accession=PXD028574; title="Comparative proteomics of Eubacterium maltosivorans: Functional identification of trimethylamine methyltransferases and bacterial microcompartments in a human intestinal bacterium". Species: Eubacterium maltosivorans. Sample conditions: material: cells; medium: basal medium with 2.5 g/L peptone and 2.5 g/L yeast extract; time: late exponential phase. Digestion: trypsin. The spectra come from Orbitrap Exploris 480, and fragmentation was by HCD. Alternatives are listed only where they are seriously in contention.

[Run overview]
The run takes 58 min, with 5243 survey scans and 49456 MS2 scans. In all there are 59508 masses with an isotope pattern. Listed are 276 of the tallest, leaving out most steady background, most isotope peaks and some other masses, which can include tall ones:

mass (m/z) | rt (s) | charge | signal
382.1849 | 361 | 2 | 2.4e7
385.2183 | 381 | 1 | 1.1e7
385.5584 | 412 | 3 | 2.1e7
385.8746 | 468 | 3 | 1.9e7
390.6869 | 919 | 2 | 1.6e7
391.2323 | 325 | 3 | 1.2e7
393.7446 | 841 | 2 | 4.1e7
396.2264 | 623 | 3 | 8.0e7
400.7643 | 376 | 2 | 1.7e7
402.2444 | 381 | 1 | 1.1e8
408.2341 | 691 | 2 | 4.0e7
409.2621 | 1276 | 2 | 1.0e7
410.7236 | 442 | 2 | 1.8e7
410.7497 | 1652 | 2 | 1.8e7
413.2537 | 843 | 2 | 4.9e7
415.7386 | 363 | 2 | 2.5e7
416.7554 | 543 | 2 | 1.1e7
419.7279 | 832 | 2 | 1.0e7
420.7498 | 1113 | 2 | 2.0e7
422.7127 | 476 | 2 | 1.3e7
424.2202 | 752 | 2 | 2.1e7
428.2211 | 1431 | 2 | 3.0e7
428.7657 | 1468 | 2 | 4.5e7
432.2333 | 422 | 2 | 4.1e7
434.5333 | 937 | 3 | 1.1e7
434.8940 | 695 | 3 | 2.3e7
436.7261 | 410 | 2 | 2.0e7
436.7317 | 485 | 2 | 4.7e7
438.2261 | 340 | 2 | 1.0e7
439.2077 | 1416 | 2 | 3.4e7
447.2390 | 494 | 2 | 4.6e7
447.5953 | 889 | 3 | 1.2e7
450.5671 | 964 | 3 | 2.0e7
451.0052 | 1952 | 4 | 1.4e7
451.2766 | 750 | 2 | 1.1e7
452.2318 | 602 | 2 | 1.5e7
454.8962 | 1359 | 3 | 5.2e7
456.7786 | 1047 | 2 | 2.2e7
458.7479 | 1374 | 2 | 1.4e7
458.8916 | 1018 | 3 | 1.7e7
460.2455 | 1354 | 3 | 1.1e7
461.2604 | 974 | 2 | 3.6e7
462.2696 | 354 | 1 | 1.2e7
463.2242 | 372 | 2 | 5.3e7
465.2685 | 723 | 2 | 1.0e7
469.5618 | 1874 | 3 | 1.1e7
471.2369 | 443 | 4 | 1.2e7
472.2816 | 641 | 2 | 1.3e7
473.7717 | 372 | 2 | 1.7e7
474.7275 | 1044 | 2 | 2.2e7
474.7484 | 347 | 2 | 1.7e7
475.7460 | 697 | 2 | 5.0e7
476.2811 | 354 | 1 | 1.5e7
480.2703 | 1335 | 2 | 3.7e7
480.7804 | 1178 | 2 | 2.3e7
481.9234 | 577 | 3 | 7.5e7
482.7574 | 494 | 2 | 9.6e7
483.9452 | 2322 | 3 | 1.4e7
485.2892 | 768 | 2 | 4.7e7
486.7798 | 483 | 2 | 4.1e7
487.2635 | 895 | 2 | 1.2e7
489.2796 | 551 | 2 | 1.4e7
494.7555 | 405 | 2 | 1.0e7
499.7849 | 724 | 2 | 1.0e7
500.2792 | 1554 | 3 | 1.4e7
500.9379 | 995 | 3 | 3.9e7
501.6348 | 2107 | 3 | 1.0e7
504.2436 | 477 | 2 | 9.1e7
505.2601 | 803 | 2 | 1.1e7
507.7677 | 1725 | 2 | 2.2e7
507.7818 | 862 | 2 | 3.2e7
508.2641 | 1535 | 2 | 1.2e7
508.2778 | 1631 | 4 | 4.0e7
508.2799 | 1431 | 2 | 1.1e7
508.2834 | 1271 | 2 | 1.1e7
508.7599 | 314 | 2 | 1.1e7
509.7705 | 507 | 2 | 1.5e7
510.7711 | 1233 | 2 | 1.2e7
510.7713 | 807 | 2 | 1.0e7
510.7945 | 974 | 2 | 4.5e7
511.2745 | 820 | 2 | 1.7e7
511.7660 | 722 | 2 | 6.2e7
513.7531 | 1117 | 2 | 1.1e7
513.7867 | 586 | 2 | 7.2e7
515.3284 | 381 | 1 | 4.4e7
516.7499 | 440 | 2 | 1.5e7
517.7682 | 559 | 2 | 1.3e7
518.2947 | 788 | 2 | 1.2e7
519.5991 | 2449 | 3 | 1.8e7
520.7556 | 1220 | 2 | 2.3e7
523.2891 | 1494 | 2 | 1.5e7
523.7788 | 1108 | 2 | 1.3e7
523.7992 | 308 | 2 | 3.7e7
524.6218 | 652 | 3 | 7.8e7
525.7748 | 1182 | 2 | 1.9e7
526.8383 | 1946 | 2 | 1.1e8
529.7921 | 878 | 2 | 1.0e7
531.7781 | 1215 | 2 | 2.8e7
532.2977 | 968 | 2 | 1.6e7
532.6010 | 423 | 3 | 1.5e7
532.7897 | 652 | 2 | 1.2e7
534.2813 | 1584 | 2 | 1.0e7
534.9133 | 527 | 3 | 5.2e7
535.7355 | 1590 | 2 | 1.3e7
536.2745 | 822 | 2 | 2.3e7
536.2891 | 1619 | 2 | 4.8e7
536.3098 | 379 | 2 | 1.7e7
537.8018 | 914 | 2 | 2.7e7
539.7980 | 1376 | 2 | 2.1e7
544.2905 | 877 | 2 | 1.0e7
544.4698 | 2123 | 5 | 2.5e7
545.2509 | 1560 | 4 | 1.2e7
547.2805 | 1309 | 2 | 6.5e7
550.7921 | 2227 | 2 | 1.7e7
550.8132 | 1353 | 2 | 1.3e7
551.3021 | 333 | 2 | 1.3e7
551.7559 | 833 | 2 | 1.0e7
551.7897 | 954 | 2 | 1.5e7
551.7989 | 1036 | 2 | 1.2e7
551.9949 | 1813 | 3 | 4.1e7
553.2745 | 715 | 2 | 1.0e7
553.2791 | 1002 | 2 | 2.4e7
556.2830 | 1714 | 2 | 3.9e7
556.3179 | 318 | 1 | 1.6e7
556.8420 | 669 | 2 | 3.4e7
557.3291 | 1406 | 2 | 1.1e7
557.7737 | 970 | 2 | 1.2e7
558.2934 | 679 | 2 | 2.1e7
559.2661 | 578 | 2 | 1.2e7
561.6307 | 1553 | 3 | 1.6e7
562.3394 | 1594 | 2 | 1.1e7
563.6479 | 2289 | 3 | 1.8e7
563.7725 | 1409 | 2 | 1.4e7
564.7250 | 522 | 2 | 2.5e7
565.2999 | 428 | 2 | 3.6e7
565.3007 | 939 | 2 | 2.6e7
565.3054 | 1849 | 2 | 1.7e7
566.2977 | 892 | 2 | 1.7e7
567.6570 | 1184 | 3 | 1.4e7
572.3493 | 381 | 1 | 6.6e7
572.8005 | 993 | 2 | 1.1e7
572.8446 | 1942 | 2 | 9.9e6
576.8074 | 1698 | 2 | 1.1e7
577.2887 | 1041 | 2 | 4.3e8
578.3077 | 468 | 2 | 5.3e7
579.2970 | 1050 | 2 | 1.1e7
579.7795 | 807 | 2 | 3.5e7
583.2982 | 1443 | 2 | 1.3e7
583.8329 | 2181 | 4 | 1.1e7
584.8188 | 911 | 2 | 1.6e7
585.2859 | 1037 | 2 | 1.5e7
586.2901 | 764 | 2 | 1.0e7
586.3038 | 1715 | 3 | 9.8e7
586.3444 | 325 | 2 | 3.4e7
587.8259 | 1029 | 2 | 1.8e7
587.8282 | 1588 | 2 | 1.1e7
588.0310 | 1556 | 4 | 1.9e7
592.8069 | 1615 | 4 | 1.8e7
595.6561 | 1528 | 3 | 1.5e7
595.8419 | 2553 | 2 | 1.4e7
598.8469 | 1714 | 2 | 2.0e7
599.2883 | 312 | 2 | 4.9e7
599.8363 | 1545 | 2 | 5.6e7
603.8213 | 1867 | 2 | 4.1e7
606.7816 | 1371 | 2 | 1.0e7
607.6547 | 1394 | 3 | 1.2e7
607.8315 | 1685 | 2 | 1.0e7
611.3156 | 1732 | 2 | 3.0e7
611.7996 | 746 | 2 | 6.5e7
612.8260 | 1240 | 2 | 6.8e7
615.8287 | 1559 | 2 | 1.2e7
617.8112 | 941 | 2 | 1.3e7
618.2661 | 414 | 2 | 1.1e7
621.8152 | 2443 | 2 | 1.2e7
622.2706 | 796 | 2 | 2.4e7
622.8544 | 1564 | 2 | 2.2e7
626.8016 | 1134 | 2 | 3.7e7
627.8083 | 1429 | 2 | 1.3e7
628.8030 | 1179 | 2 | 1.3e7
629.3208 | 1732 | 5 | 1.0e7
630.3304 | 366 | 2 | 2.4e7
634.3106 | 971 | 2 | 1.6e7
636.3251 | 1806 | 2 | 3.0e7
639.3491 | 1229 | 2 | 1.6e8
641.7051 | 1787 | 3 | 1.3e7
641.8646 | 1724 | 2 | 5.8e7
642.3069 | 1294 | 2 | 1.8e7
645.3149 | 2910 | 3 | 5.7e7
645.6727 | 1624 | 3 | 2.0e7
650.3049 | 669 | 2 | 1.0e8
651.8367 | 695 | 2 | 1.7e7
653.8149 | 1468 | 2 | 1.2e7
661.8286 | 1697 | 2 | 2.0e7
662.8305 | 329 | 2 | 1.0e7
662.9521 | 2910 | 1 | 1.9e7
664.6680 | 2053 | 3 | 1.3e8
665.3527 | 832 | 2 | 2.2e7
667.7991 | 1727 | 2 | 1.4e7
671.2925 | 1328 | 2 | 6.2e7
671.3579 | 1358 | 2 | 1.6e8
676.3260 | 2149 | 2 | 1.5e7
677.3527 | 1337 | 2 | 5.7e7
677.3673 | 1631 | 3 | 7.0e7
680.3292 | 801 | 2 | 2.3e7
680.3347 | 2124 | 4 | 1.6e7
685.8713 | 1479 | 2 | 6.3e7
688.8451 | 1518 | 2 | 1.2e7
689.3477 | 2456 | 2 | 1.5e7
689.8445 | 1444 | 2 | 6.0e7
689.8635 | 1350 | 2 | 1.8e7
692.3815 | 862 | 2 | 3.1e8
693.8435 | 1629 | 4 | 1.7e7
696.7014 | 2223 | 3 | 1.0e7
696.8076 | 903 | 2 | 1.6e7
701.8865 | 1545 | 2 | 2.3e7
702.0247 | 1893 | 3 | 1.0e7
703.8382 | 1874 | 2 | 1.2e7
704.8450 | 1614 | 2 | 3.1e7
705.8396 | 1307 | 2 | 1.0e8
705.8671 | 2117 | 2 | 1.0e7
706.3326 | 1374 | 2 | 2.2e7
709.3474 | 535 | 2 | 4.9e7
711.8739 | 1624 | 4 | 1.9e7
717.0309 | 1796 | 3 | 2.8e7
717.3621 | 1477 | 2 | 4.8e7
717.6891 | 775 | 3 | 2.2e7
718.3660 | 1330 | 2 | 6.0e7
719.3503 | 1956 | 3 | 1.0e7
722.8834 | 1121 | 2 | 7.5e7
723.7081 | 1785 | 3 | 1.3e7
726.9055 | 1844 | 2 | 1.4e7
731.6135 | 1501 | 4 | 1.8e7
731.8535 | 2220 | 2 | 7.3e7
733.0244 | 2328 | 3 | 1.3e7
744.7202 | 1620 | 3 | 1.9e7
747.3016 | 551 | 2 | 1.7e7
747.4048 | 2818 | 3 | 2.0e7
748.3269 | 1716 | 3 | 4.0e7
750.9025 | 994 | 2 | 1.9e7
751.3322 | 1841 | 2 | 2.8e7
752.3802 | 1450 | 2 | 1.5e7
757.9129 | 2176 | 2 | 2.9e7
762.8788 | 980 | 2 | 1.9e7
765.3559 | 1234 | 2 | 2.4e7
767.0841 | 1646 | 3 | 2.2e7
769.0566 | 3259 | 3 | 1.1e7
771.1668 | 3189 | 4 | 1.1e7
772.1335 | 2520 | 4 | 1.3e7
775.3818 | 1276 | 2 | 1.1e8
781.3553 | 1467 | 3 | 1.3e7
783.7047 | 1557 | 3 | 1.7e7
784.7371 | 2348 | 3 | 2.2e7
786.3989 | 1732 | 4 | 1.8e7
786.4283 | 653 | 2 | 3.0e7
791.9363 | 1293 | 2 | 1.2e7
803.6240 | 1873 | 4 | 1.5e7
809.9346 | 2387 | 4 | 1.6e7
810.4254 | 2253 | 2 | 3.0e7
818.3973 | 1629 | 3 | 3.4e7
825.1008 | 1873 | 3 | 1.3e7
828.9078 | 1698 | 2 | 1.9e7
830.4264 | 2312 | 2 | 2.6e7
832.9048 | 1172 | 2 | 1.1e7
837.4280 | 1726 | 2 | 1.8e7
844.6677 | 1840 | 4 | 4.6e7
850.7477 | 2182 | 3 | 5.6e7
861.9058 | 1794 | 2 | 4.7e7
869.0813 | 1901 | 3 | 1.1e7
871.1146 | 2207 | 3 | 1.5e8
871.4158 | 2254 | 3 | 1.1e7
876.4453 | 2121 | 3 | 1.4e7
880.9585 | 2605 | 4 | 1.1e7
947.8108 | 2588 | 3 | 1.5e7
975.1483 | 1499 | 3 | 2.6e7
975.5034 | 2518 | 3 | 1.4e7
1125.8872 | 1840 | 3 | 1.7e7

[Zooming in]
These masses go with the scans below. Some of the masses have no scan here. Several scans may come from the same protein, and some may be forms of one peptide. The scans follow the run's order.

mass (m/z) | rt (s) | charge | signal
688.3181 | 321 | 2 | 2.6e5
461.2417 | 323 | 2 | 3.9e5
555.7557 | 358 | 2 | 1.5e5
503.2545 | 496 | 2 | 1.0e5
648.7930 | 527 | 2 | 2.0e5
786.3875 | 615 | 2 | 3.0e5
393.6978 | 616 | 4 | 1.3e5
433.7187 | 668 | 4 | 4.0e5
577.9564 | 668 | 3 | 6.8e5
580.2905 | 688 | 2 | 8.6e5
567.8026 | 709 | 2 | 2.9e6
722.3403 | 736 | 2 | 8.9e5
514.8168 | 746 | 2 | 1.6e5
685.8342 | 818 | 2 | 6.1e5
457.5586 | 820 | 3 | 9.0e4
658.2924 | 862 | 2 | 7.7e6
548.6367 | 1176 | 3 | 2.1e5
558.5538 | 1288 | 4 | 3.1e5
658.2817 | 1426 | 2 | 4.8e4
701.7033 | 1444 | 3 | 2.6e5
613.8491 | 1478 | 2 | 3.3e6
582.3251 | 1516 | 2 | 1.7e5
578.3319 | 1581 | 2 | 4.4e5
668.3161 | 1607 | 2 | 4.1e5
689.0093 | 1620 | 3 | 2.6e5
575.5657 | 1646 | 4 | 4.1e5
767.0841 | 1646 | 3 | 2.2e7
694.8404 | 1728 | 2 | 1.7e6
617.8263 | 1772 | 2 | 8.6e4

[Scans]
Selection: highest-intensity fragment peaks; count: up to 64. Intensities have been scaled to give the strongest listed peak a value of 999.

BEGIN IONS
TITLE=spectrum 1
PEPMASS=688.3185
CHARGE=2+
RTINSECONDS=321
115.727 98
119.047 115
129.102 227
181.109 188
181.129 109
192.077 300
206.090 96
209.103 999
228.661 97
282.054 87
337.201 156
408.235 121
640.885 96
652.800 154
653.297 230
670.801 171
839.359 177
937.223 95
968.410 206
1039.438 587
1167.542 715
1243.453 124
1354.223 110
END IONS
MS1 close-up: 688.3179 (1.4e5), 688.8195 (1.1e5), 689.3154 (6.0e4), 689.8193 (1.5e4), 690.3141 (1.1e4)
What it could be:
- AHKAEVMEECTK: 90%
Source protein: Sugar ABC transporter substrate-binding protein (CPZ25_011940, A0A4V1GM45)
Explained peaks: 209.103 [b2], 1167.542 [y10], 1039.438 [y9], 653.297 [y11++ iso1], 129.102 [y1-H2O], 968.410 [y8], 181.109 [a2], 839.359 [y7], 337.201 [b3], 652.800 [y11++], 408.235 [b4]

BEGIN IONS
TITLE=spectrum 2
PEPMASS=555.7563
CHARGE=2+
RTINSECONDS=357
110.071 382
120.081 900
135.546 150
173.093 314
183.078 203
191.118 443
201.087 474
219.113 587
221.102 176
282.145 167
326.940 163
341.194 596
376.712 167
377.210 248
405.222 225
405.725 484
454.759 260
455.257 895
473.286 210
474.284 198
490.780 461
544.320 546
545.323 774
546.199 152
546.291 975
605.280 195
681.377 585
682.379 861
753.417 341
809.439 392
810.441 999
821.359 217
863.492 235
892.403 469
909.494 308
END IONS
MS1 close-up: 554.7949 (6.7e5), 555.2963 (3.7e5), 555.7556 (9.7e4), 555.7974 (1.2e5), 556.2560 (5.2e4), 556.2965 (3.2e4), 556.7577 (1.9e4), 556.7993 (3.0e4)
What it could be:
- FAADTGDTQGK: 75%
- something unlisted: 25%
Source protein: Uncharacterized protein (CPZ25_006895, A0A4P9C8U6), if the peptide is right
Explained peaks: 120.081 [immonium F], 219.113 [b2], 892.403 [y9], 191.118 [a2], 821.359 [y8], 605.280 [y6]

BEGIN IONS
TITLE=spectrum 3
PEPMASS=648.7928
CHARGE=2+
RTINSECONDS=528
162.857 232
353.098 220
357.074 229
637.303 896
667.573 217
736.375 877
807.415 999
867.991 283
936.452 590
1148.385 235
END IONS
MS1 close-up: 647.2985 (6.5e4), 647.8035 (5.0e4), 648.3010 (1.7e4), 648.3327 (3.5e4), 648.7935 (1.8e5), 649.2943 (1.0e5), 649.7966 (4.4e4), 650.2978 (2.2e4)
What it could be:
- GDSTEAVNAYNR: 90%
Source protein: Amino acid-binding protein (CPZ25_019040, A0A4P9CEZ6)
Explained peaks: 807.415 [y7], 637.303 [y5], 736.375 [y6], 936.452 [y8]

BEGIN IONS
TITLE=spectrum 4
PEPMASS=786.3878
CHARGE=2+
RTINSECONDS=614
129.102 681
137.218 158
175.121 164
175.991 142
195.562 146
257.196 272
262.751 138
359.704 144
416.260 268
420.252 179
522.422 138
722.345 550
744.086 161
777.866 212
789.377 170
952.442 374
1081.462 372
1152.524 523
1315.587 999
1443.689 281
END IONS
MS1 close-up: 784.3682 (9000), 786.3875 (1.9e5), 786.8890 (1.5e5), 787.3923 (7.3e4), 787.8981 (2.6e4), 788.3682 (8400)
What it could be:
- KKYAEYEEDIQR: 99%
Source protein: Sugar ABC transporter substrate-binding protein (CPZ25_011940, A0A4V1GM45)
Explained peaks: 1315.587 [y10], 722.345 [y11++], 1152.524 [y9], 952.442 [y7], 1081.462 [y8], 1443.689 [y11], 257.196 [b2], 416.260 [y3], 777.866 [parent-NH3++], 420.252 [b3], 789.377 [y6], 175.121 [y1]

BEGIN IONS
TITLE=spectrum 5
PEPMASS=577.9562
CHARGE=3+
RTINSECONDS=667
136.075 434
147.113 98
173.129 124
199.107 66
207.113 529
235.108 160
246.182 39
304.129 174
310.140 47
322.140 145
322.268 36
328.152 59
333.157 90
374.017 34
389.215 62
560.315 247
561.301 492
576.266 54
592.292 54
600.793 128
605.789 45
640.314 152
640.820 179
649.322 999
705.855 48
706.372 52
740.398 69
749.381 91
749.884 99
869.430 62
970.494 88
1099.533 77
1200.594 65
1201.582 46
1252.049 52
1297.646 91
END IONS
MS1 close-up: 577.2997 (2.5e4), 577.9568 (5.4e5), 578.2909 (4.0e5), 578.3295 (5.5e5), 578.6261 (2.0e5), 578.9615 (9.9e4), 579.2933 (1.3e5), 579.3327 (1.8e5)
What it could be:
- AYSLPTETEEQKAHK: 99%
Source protein: Sugar ABC transporter substrate-binding protein (CPZ25_011940, A0A4V1GM45)
Explained peaks: 649.322 [y11++], 207.113 [a2], 136.075 [immonium Y], 640.820 [y11-NH3++], 304.129 [b3-H2O], 235.108 [b2], 640.314 [y11-H2O++], 322.140 [b3], 600.793 [y10++], 749.884 [y13++ iso1], 147.113 [y1], 749.381 [y13++], 1297.646 [y11], 970.494 [y8], 1099.533 [y9], 740.398 [y6], 199.107 [internal PT], 1200.594 [y10], 328.152 [internal PTE], 592.292 [y10-NH3++], 705.855 [y12++], 310.140 [internal PTE-H2O]

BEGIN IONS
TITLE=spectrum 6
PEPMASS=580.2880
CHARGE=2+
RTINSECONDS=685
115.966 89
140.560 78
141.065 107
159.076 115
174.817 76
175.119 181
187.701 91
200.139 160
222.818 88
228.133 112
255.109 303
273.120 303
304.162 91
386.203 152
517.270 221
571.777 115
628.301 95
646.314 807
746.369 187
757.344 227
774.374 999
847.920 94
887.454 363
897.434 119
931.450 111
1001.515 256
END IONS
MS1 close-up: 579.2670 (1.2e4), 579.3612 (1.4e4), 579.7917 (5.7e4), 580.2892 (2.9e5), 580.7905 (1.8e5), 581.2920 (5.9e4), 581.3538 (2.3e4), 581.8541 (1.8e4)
What it could be:
- GTNLQENLDR: 99%
Source protein: Acetyl-coenzyme A carboxylase carboxyl transferase subunit alpha (accA, A0A4P9C453)
Explained peaks: 774.374 [y6], 646.314 [y5], 887.454 [y7], 273.120 [b3], 255.109 [b3-H2O], 1001.515 [y8], 757.344 [b7], 517.270 [y4], 175.119 [y1], 200.139 [internal NL-CO], 386.203 [b4], 159.076 [b2], 571.777 [parent-NH3++], 228.133 [internal NL], 141.065 [b2-H2O], 628.301 [y5-H2O]

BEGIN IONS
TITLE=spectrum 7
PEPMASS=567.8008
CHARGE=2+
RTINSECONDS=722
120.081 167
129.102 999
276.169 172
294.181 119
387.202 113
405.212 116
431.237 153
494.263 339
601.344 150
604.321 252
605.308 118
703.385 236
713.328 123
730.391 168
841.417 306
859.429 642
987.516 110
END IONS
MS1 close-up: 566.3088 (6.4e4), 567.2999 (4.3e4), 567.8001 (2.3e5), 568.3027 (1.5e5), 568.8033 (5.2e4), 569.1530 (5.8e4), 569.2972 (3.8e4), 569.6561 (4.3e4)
What it could be:
- FKEEGIHFK: 99%
Source protein: Redox-sensing transcriptional repressor Rex (rex, A0A4P9CBU5)
Explained peaks: 129.102 [y1-H2O], 859.429 [y7], 494.263 [y8++], 841.417 [b7], 276.169 [b2], 730.391 [y6], 120.081 [immonium F], 431.237 [y3], 601.344 [y5], 294.181 [y2], 405.212 [b3], 387.202 [b3-H2O], 987.516 [y8]

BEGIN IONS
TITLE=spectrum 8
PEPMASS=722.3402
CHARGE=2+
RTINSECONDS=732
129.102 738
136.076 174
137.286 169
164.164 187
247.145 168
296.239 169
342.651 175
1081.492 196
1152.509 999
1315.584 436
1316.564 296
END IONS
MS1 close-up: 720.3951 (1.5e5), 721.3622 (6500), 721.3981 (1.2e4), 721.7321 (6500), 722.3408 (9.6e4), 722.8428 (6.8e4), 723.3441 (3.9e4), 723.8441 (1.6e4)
What it could be:
- KYAEYEEDIQR: 90%
Source protein: Sugar ABC transporter substrate-binding protein (CPZ25_011940, A0A4V1GM45)
Explained peaks: 1152.509 [y9], 1315.584 [y10], 1081.492 [y8], 136.076 [immonium Y]

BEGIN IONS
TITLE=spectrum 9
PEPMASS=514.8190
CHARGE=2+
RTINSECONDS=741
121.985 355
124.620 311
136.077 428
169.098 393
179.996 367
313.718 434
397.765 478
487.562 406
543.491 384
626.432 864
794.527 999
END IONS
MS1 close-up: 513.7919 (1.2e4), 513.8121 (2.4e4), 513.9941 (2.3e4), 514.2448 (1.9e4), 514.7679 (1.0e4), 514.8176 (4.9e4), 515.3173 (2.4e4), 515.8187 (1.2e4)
What it could be:
- YAPAPLLRK: 75%
- something unlisted: 25%
Source protein: 3-hydroxybutyryl-CoA dehydrogenase (CPZ25_015205, A0A4P9CAI7), if the peptide is right
Explained peaks: 794.527 [y7], 626.432 [y5], 397.765 [y7++], 313.718 [y5++], 136.077 [immonium Y], 169.098 [internal AP]

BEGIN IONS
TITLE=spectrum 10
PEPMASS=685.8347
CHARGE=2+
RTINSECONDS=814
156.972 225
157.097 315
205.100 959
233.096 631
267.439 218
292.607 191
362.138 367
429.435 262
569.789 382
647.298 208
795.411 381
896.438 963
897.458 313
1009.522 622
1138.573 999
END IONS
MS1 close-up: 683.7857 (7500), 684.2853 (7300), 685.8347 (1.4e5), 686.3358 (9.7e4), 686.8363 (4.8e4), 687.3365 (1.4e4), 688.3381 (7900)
What it could be:
- TMELTAERYEK: 99%
Source protein: Acetyl-coenzyme A carboxylase carboxyl transferase subunit alpha (accA, A0A4P9C453)
Explained peaks: 1138.573 [y9], 896.438 [y7], 205.100 [a2], 233.096 [b2], 1009.522 [y8], 569.789 [y9++], 795.411 [y6], 362.138 [b3], 647.298 [b6]

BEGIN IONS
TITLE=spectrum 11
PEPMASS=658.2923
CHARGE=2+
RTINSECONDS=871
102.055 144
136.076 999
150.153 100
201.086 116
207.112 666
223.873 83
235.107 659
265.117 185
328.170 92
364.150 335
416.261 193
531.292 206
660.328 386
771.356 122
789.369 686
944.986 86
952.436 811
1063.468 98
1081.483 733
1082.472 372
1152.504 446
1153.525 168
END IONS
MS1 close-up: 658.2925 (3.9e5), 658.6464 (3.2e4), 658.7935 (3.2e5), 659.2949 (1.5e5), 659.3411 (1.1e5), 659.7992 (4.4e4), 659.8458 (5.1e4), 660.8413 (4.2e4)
Relative to scan 4, this peptide measures about 256.19 Da lighter. Shared peaks include scan 4's y3, y6, y7, y8 and y9.
What it could be:
- YAEYEEDIQR: 99%
Source protein: Sugar ABC transporter substrate-binding protein (CPZ25_011940, A0A4V1GM45)
Explained peaks: 136.076 [immonium Y], 952.436 [y7], 1081.483 [y8], 789.369 [y6], 207.112 [a2], 235.107 [b2], 1152.504 [y9], 660.328 [y5], 364.150 [b3], 531.292 [y4], 416.261 [y3], 102.055 [immonium E], 771.356 [y6-H2O], 201.086 [internal AE], 1063.468 [y8-H2O]

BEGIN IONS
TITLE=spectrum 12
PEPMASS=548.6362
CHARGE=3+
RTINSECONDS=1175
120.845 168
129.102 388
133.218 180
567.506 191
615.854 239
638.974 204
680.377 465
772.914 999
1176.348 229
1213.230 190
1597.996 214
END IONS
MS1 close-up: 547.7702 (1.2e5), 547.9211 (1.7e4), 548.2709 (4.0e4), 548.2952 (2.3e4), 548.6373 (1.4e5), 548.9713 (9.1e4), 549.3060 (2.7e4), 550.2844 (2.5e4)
What it could be:
- VGQETTDRVVELGIK: 60%
- something unlisted: 40%
Source protein: Redox-sensing transcriptional repressor Rex (rex, A0A4P9CBU5), if the peptide is right
Explained peaks: 772.914 [y14++], 680.377 [y12++], 129.102 [a2], 615.854 [y11++]

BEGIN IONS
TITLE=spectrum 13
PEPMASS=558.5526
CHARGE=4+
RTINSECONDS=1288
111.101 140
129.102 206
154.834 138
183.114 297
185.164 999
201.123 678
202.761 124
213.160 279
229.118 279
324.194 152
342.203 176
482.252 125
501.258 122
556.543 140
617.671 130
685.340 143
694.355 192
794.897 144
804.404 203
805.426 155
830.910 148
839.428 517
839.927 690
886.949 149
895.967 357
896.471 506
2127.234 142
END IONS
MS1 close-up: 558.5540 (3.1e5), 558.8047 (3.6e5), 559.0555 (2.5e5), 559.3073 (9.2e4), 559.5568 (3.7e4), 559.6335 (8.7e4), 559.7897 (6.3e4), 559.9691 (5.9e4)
What it could be:
- LVEVIAGYHTSQETVDTIKK: 60%
- something unlisted: 40%
Source protein: 3-hydroxybutyryl-CoA dehydrogenase (CPZ25_015205, A0A4P9CAI7), if the peptide is right
Explained peaks: 185.164 [a2], 839.927 [y15++ iso1], 201.123 [internal TV], 839.428 [y15++], 896.471 [y16++ iso1], 895.967 [y16++], 183.114 [internal TV-H2O], 229.118 [internal VE], 213.160 [b2], 129.102 [y1-H2O], 342.203 [b3], 805.426 [b15-H2O++], 324.194 [b3-H2O], 886.949 [y16-H2O++], 830.910 [y15-NH3++], 794.897 [y14-H2O++], 685.340 [y12-NH3++]

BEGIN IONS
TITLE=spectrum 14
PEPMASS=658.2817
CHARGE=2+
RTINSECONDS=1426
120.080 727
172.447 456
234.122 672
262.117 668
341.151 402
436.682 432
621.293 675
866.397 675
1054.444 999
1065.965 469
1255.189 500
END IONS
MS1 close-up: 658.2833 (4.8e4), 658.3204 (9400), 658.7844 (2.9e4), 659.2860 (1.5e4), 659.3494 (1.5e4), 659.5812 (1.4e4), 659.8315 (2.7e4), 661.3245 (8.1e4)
What it could be:
- NFGMMNPEGYR: 90%
Source protein: Acetyl-coenzyme A carboxylase carboxyl transferase subunit alpha (accA, A0A4P9C453)
Explained peaks: 1054.444 [y9], 120.080 [immonium F], 621.293 [y5], 866.397 [y7], 234.122 [a2], 262.117 [b2]

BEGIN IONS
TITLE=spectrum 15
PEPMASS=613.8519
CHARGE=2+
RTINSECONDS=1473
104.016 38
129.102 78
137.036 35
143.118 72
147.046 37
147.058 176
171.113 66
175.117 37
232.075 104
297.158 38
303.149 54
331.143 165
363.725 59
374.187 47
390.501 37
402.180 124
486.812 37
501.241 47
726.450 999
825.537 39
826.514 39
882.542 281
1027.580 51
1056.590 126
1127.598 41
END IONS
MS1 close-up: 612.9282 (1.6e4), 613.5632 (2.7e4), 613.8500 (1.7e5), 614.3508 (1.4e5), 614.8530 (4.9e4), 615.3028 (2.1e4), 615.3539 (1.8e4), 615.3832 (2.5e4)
What it could be:
- VAC[+71.0371]GVPIEIVR: 90%
Source protein: Sugar ABC transporter substrate-binding protein (CPZ25_011940, A0A4V1GM45)
Explained peaks: 726.450 [y6], 882.542 [y8], 331.143 [internal C[+71.0371]GV], 1056.590 [y9], 402.180 [b4], 232.075 [internal C[+71.0371]G], 143.118 [a2], 171.113 [b2], 363.725 [y6++], 501.241 [b5], 374.187 [a4], 175.117 [y1]

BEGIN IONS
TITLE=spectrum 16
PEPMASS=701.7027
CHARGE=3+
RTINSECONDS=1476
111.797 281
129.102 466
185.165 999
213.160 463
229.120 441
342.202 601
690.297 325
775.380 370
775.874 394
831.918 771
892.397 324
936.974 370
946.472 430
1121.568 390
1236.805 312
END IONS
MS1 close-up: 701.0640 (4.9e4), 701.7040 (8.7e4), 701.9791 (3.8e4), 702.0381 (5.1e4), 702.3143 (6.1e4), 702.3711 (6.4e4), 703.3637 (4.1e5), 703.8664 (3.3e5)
What it could be:
- LVEVIAGYHTSQETVDTIK: 90%
Source protein: 3-hydroxybutyryl-CoA dehydrogenase (CPZ25_015205, A0A4P9CAI7)
Explained peaks: 185.165 [a2], 831.918 [y15++], 342.202 [b3], 129.102 [y1-H2O], 213.160 [b2], 229.120 [internal VE], 1121.568 [y10], 775.380 [y14++], 936.974 [y17-H2O++]

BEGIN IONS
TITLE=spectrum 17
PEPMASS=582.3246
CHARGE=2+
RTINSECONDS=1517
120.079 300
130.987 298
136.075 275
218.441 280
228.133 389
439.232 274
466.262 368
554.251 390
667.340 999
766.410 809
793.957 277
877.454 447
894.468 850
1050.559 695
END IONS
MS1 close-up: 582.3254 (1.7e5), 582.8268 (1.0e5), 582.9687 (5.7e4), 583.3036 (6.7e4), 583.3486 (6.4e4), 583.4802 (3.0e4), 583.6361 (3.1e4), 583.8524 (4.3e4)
What it could be:
- IGVQVLESYR: 99%
Source protein: Diaminopimelate epimerase (dapF, A0A4P9C8R9)
Explained peaks: 667.340 [y5], 894.468 [y7], 766.410 [y6], 1050.559 [y9], 228.133 [internal VQ], 136.075 [immonium Y]

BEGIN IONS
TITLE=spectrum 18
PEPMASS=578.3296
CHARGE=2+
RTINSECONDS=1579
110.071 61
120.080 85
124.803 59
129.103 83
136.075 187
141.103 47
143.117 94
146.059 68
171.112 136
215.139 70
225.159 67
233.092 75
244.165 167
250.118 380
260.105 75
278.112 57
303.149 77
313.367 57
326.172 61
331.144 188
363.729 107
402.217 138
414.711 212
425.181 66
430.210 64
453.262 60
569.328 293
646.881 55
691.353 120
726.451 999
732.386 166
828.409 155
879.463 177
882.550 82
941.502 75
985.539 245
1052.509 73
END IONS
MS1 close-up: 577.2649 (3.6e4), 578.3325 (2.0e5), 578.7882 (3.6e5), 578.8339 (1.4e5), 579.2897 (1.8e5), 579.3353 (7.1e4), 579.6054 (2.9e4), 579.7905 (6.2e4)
Relative to scan 15, the neutral mass is about 71.04 Da lighter. Recurring here: scan 15's b2, y6, y6++ and y8. Shifted by that mass: that scan's b4 to 331.144, y9 to 985.539.
What it could be:
- VACGVPIEIVR: 90%
Source protein: Sugar ABC transporter substrate-binding protein (CPZ25_011940, A0A4V1GM45)
Explained peaks: 726.451 [y6], 569.328 [parent-H2O++], 985.539 [y9], 331.144 [b4], 402.217 [a5], 171.112 [b2], 363.729 [y6++], 143.117 [a2], 882.550 [y8], 303.149 [a4], 260.105 [internal CGV], 430.210 [b5]

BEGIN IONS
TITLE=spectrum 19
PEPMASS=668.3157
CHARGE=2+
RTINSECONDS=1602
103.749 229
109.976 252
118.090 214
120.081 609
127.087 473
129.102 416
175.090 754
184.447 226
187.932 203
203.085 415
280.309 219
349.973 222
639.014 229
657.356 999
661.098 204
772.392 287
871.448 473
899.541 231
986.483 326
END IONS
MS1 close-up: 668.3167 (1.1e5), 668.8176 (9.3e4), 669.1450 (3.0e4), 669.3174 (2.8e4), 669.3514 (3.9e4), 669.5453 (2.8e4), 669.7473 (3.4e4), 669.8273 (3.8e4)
What it could be:
- AMFDVDPDQIGK: 90%
Source protein: Redox-sensing transcriptional repressor Rex (rex, A0A4P9CBU5)
Explained peaks: 657.356 [y6], 175.090 [a2], 120.081 [immonium F], 871.448 [y8], 129.102 [y1-H2O], 203.085 [b2], 986.483 [y9], 772.392 [y7]

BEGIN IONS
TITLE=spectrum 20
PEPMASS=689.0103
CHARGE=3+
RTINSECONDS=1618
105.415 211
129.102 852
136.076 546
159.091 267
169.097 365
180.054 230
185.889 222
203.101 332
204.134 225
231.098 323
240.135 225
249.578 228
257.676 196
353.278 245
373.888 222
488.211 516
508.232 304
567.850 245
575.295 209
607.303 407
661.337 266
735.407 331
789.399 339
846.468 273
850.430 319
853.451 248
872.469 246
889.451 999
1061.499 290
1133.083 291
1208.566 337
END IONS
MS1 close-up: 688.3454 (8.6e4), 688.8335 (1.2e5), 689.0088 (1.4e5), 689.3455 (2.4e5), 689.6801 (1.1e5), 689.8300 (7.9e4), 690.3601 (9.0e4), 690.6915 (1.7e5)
What it could be:
- TEEKQQLTAWDKVMMAR: 99%
Source protein: Acetyl-coenzyme A carboxylase carboxyl transferase subunit alpha (accA, A0A4P9C453)
Explained peaks: 607.303 [y5], 789.399 [y13++], 203.101 [a2], 735.407 [y6], 231.098 [b2], 850.430 [y7], 508.232 [y4], 159.091 [immonium W], 661.337 [y11++], 853.451 [y14++]
Probable second peptide in the scan: PAFGDPFAGNVER/2 at m/z 688.83, with 169.097 [b2], 488.211 [b5], 889.451 [y8], 1061.499 [y10], 1208.566 [y11]

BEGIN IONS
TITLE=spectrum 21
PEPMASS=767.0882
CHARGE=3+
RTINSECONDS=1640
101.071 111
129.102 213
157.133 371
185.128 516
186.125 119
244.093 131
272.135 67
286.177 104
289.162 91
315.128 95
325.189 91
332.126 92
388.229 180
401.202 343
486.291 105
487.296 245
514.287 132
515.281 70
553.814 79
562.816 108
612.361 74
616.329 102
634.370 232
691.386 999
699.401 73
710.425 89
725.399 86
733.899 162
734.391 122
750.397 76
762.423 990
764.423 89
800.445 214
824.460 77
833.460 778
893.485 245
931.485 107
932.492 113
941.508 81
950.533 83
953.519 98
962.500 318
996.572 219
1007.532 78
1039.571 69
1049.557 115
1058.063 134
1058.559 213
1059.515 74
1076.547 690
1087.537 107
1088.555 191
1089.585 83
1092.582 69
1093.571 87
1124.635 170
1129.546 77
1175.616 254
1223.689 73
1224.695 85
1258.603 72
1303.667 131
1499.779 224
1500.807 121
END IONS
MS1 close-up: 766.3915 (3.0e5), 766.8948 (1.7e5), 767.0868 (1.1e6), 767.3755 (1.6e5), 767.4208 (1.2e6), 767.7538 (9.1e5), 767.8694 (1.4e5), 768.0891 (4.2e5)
What it could be:
- IATDIGKTPVQVNEAAGFVVNR: 99%
Source protein: 3-hydroxybutyryl-CoA dehydrogenase (CPZ25_015205, A0A4P9CAI7)
Explained peaks: 691.386 [y6], 762.423 [y7], 833.460 [y8], 1076.547 [y10], 185.128 [b2], 157.133 [a2], 401.202 [b4], 962.500 [y9], 1175.616 [y11], 487.296 [y4], 893.485 [y17++], 634.370 [y5], 1499.779 [y14], 996.572 [b10], 800.445 [b8], 1058.559 [y20++ iso1], 388.229 [y3], 1124.635 [b11], 733.899 [b14++], 1058.063 [y20++], 514.287 [b5], 244.093 [internal NE], 1303.667 [y12], 186.125 [internal GK], 1049.557 [y20-NH3++], 101.071 [immonium Q], 562.816 [b11++], 486.291 [a5], 286.177 [b3], 315.128 [internal NEA], 325.189 [internal PVQ], 289.162 [y2], 1093.571 [y21++], 1224.695 [b12 iso1], 941.508 [y18-NH3++], 553.814 [b11-H2O++], 1007.532 [y19++], 750.397 [y14++], 1059.515 [y10-NH3], 612.361 [b12++], 1223.689 [b12], 699.401 [b7], 272.135 [y2-NH3]

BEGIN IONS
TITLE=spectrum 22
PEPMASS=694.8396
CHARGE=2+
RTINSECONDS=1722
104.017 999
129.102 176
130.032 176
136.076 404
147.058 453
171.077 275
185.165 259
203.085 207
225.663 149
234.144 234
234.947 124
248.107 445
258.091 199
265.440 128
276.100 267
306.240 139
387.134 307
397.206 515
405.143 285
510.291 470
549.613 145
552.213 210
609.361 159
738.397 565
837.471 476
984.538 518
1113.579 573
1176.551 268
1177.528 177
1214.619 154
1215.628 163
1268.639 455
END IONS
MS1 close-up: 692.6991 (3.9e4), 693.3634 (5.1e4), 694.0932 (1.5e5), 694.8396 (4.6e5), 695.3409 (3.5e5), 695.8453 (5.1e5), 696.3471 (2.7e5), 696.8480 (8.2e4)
What it could be:
- C[+71.0371]TEFVEVLYSK: 90%
Source protein: Sugar ABC transporter substrate-binding protein (CPZ25_011940, A0A4V1GM45)
Explained peaks: 1113.579 [y9], 738.397 [y6], 984.538 [y8], 397.206 [y3], 837.471 [y7], 510.291 [y4], 147.058 [a1], 248.107 [a2], 136.076 [immonium Y], 387.134 [b3-H2O], 405.143 [b3], 276.100 [b2], 234.144 [y2], 552.213 [b4], 258.091 [b2-H2O], 129.102 [y1-H2O], 1215.628 [y10 iso1], 609.361 [y5], 1214.619 [y10]

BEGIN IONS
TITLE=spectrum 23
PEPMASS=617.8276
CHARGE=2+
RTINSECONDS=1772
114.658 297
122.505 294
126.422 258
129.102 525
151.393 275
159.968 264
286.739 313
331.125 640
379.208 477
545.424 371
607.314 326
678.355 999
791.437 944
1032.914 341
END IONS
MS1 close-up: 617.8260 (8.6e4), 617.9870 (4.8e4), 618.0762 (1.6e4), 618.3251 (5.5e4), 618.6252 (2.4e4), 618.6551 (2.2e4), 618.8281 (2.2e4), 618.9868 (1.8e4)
What it could be:
- SGADIIAIDGFR: 90%
Source protein: glutamate synthase (NADPH) (CPZ25_011220, A0A4V1GM32)
Explained peaks: 678.355 [y6], 791.437 [y7], 331.125 [b4], 379.208 [y3], 607.314 [y5]

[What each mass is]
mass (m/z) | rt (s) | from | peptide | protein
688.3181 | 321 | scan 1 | AHKAEVMEECTK | Sugar ABC transporter substrate-binding protein (A0A4V1GM45)
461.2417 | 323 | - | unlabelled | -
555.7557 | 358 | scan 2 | FAADTGDTQGK (uncertain) | Uncharacterized protein (A0A4P9C8U6), if the peptide is right
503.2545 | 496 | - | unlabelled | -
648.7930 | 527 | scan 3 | GDSTEAVNAYNR | Amino acid-binding protein (A0A4P9CEZ6)
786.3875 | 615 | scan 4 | KKYAEYEEDIQR | Sugar ABC transporter substrate-binding protein (A0A4V1GM45)
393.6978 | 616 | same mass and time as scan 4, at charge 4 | KKYAEYEEDIQR | Sugar ABC transporter substrate-binding protein (A0A4V1GM45)
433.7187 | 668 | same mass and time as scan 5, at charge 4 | AYSLPTETEEQKAHK | Sugar ABC transporter substrate-binding protein (A0A4V1GM45)
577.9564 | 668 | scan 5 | AYSLPTETEEQKAHK | Sugar ABC transporter substrate-binding protein (A0A4V1GM45)
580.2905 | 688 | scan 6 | GTNLQENLDR | accA
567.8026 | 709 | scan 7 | FKEEGIHFK | rex
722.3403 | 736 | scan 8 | KYAEYEEDIQR | Sugar ABC transporter substrate-binding protein (A0A4V1GM45)
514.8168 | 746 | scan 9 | YAPAPLLRK (uncertain) | 3-hydroxybutyryl-CoA dehydrogenase (A0A4P9CAI7), if the peptide is right
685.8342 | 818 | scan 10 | TMELTAERYEK | accA
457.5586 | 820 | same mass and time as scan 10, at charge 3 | TMELTAERYEK | accA
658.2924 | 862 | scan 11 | YAEYEEDIQR | Sugar ABC transporter substrate-binding protein (A0A4V1GM45)
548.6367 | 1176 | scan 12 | VGQETTDRVVELGIK (uncertain) | rex, if the peptide is right
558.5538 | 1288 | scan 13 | LVEVIAGYHTSQETVDTIKK (uncertain) | 3-hydroxybutyryl-CoA dehydrogenase (A0A4P9CAI7), if the peptide is right
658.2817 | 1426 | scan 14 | NFGMMNPEGYR | accA
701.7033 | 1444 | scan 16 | LVEVIAGYHTSQETVDTIK | 3-hydroxybutyryl-CoA dehydrogenase (A0A4P9CAI7)
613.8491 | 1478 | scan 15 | VAC[+71.0371]GVPIEIVR | Sugar ABC transporter substrate-binding protein (A0A4V1GM45)
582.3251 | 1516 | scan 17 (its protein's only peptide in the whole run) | IGVQVLESYR | dapF (rests on one peptide)
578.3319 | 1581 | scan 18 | VACGVPIEIVR | Sugar ABC transporter substrate-binding protein (A0A4V1GM45)
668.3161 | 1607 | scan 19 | AMFDVDPDQIGK | rex
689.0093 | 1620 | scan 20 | TEEKQQLTAWDKVMMAR | accA
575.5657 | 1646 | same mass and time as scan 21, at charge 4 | IATDIGKTPVQVNEAAGFVVNR | 3-hydroxybutyryl-CoA dehydrogenase (A0A4P9CAI7)
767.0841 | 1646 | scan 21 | IATDIGKTPVQVNEAAGFVVNR | 3-hydroxybutyryl-CoA dehydrogenase (A0A4P9CAI7)
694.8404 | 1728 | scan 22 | C[+71.0371]TEFVEVLYSK | Sugar ABC transporter substrate-binding protein (A0A4V1GM45)
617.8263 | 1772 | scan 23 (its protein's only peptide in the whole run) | SGADIIAIDGFR | glutamate synthase (NADPH) (A0A4V1GM32) (rests on one peptide)

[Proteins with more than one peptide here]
- Scans 1, 4, 5, 8, 11, 15, 18 and 22: 7 peptides of Sugar ABC transporter substrate-binding protein (CPZ25_011940, A0A4V1GM45). These scans cover residues 8-18, 50-61 and 90-124 of its 209 residues.
- Scans 6, 10, 14 and 20: 4 peptides of Acetyl-coenzyme A carboxylase carboxyl transferase subunit alpha (accA, A0A4P9C453). These scans cover residues 2-18, 71-91 and 252-262 of its 268 residues.
- Scans 7 and 19: 2 peptides of Redox-sensing transcriptional repressor Rex (rex, A0A4P9CBU5). These scans cover residues 106-126 of its 214 residues. Scan 12 may belong here too.
- Scans 16 and 21: 2 peptides of 3-hydroxybutyryl-CoA dehydrogenase (CPZ25_015205, A0A4P9CAI7). These scans cover residues 145-163 and 165-186 of its 279 residues. Scans 9 and 13 may belong here too.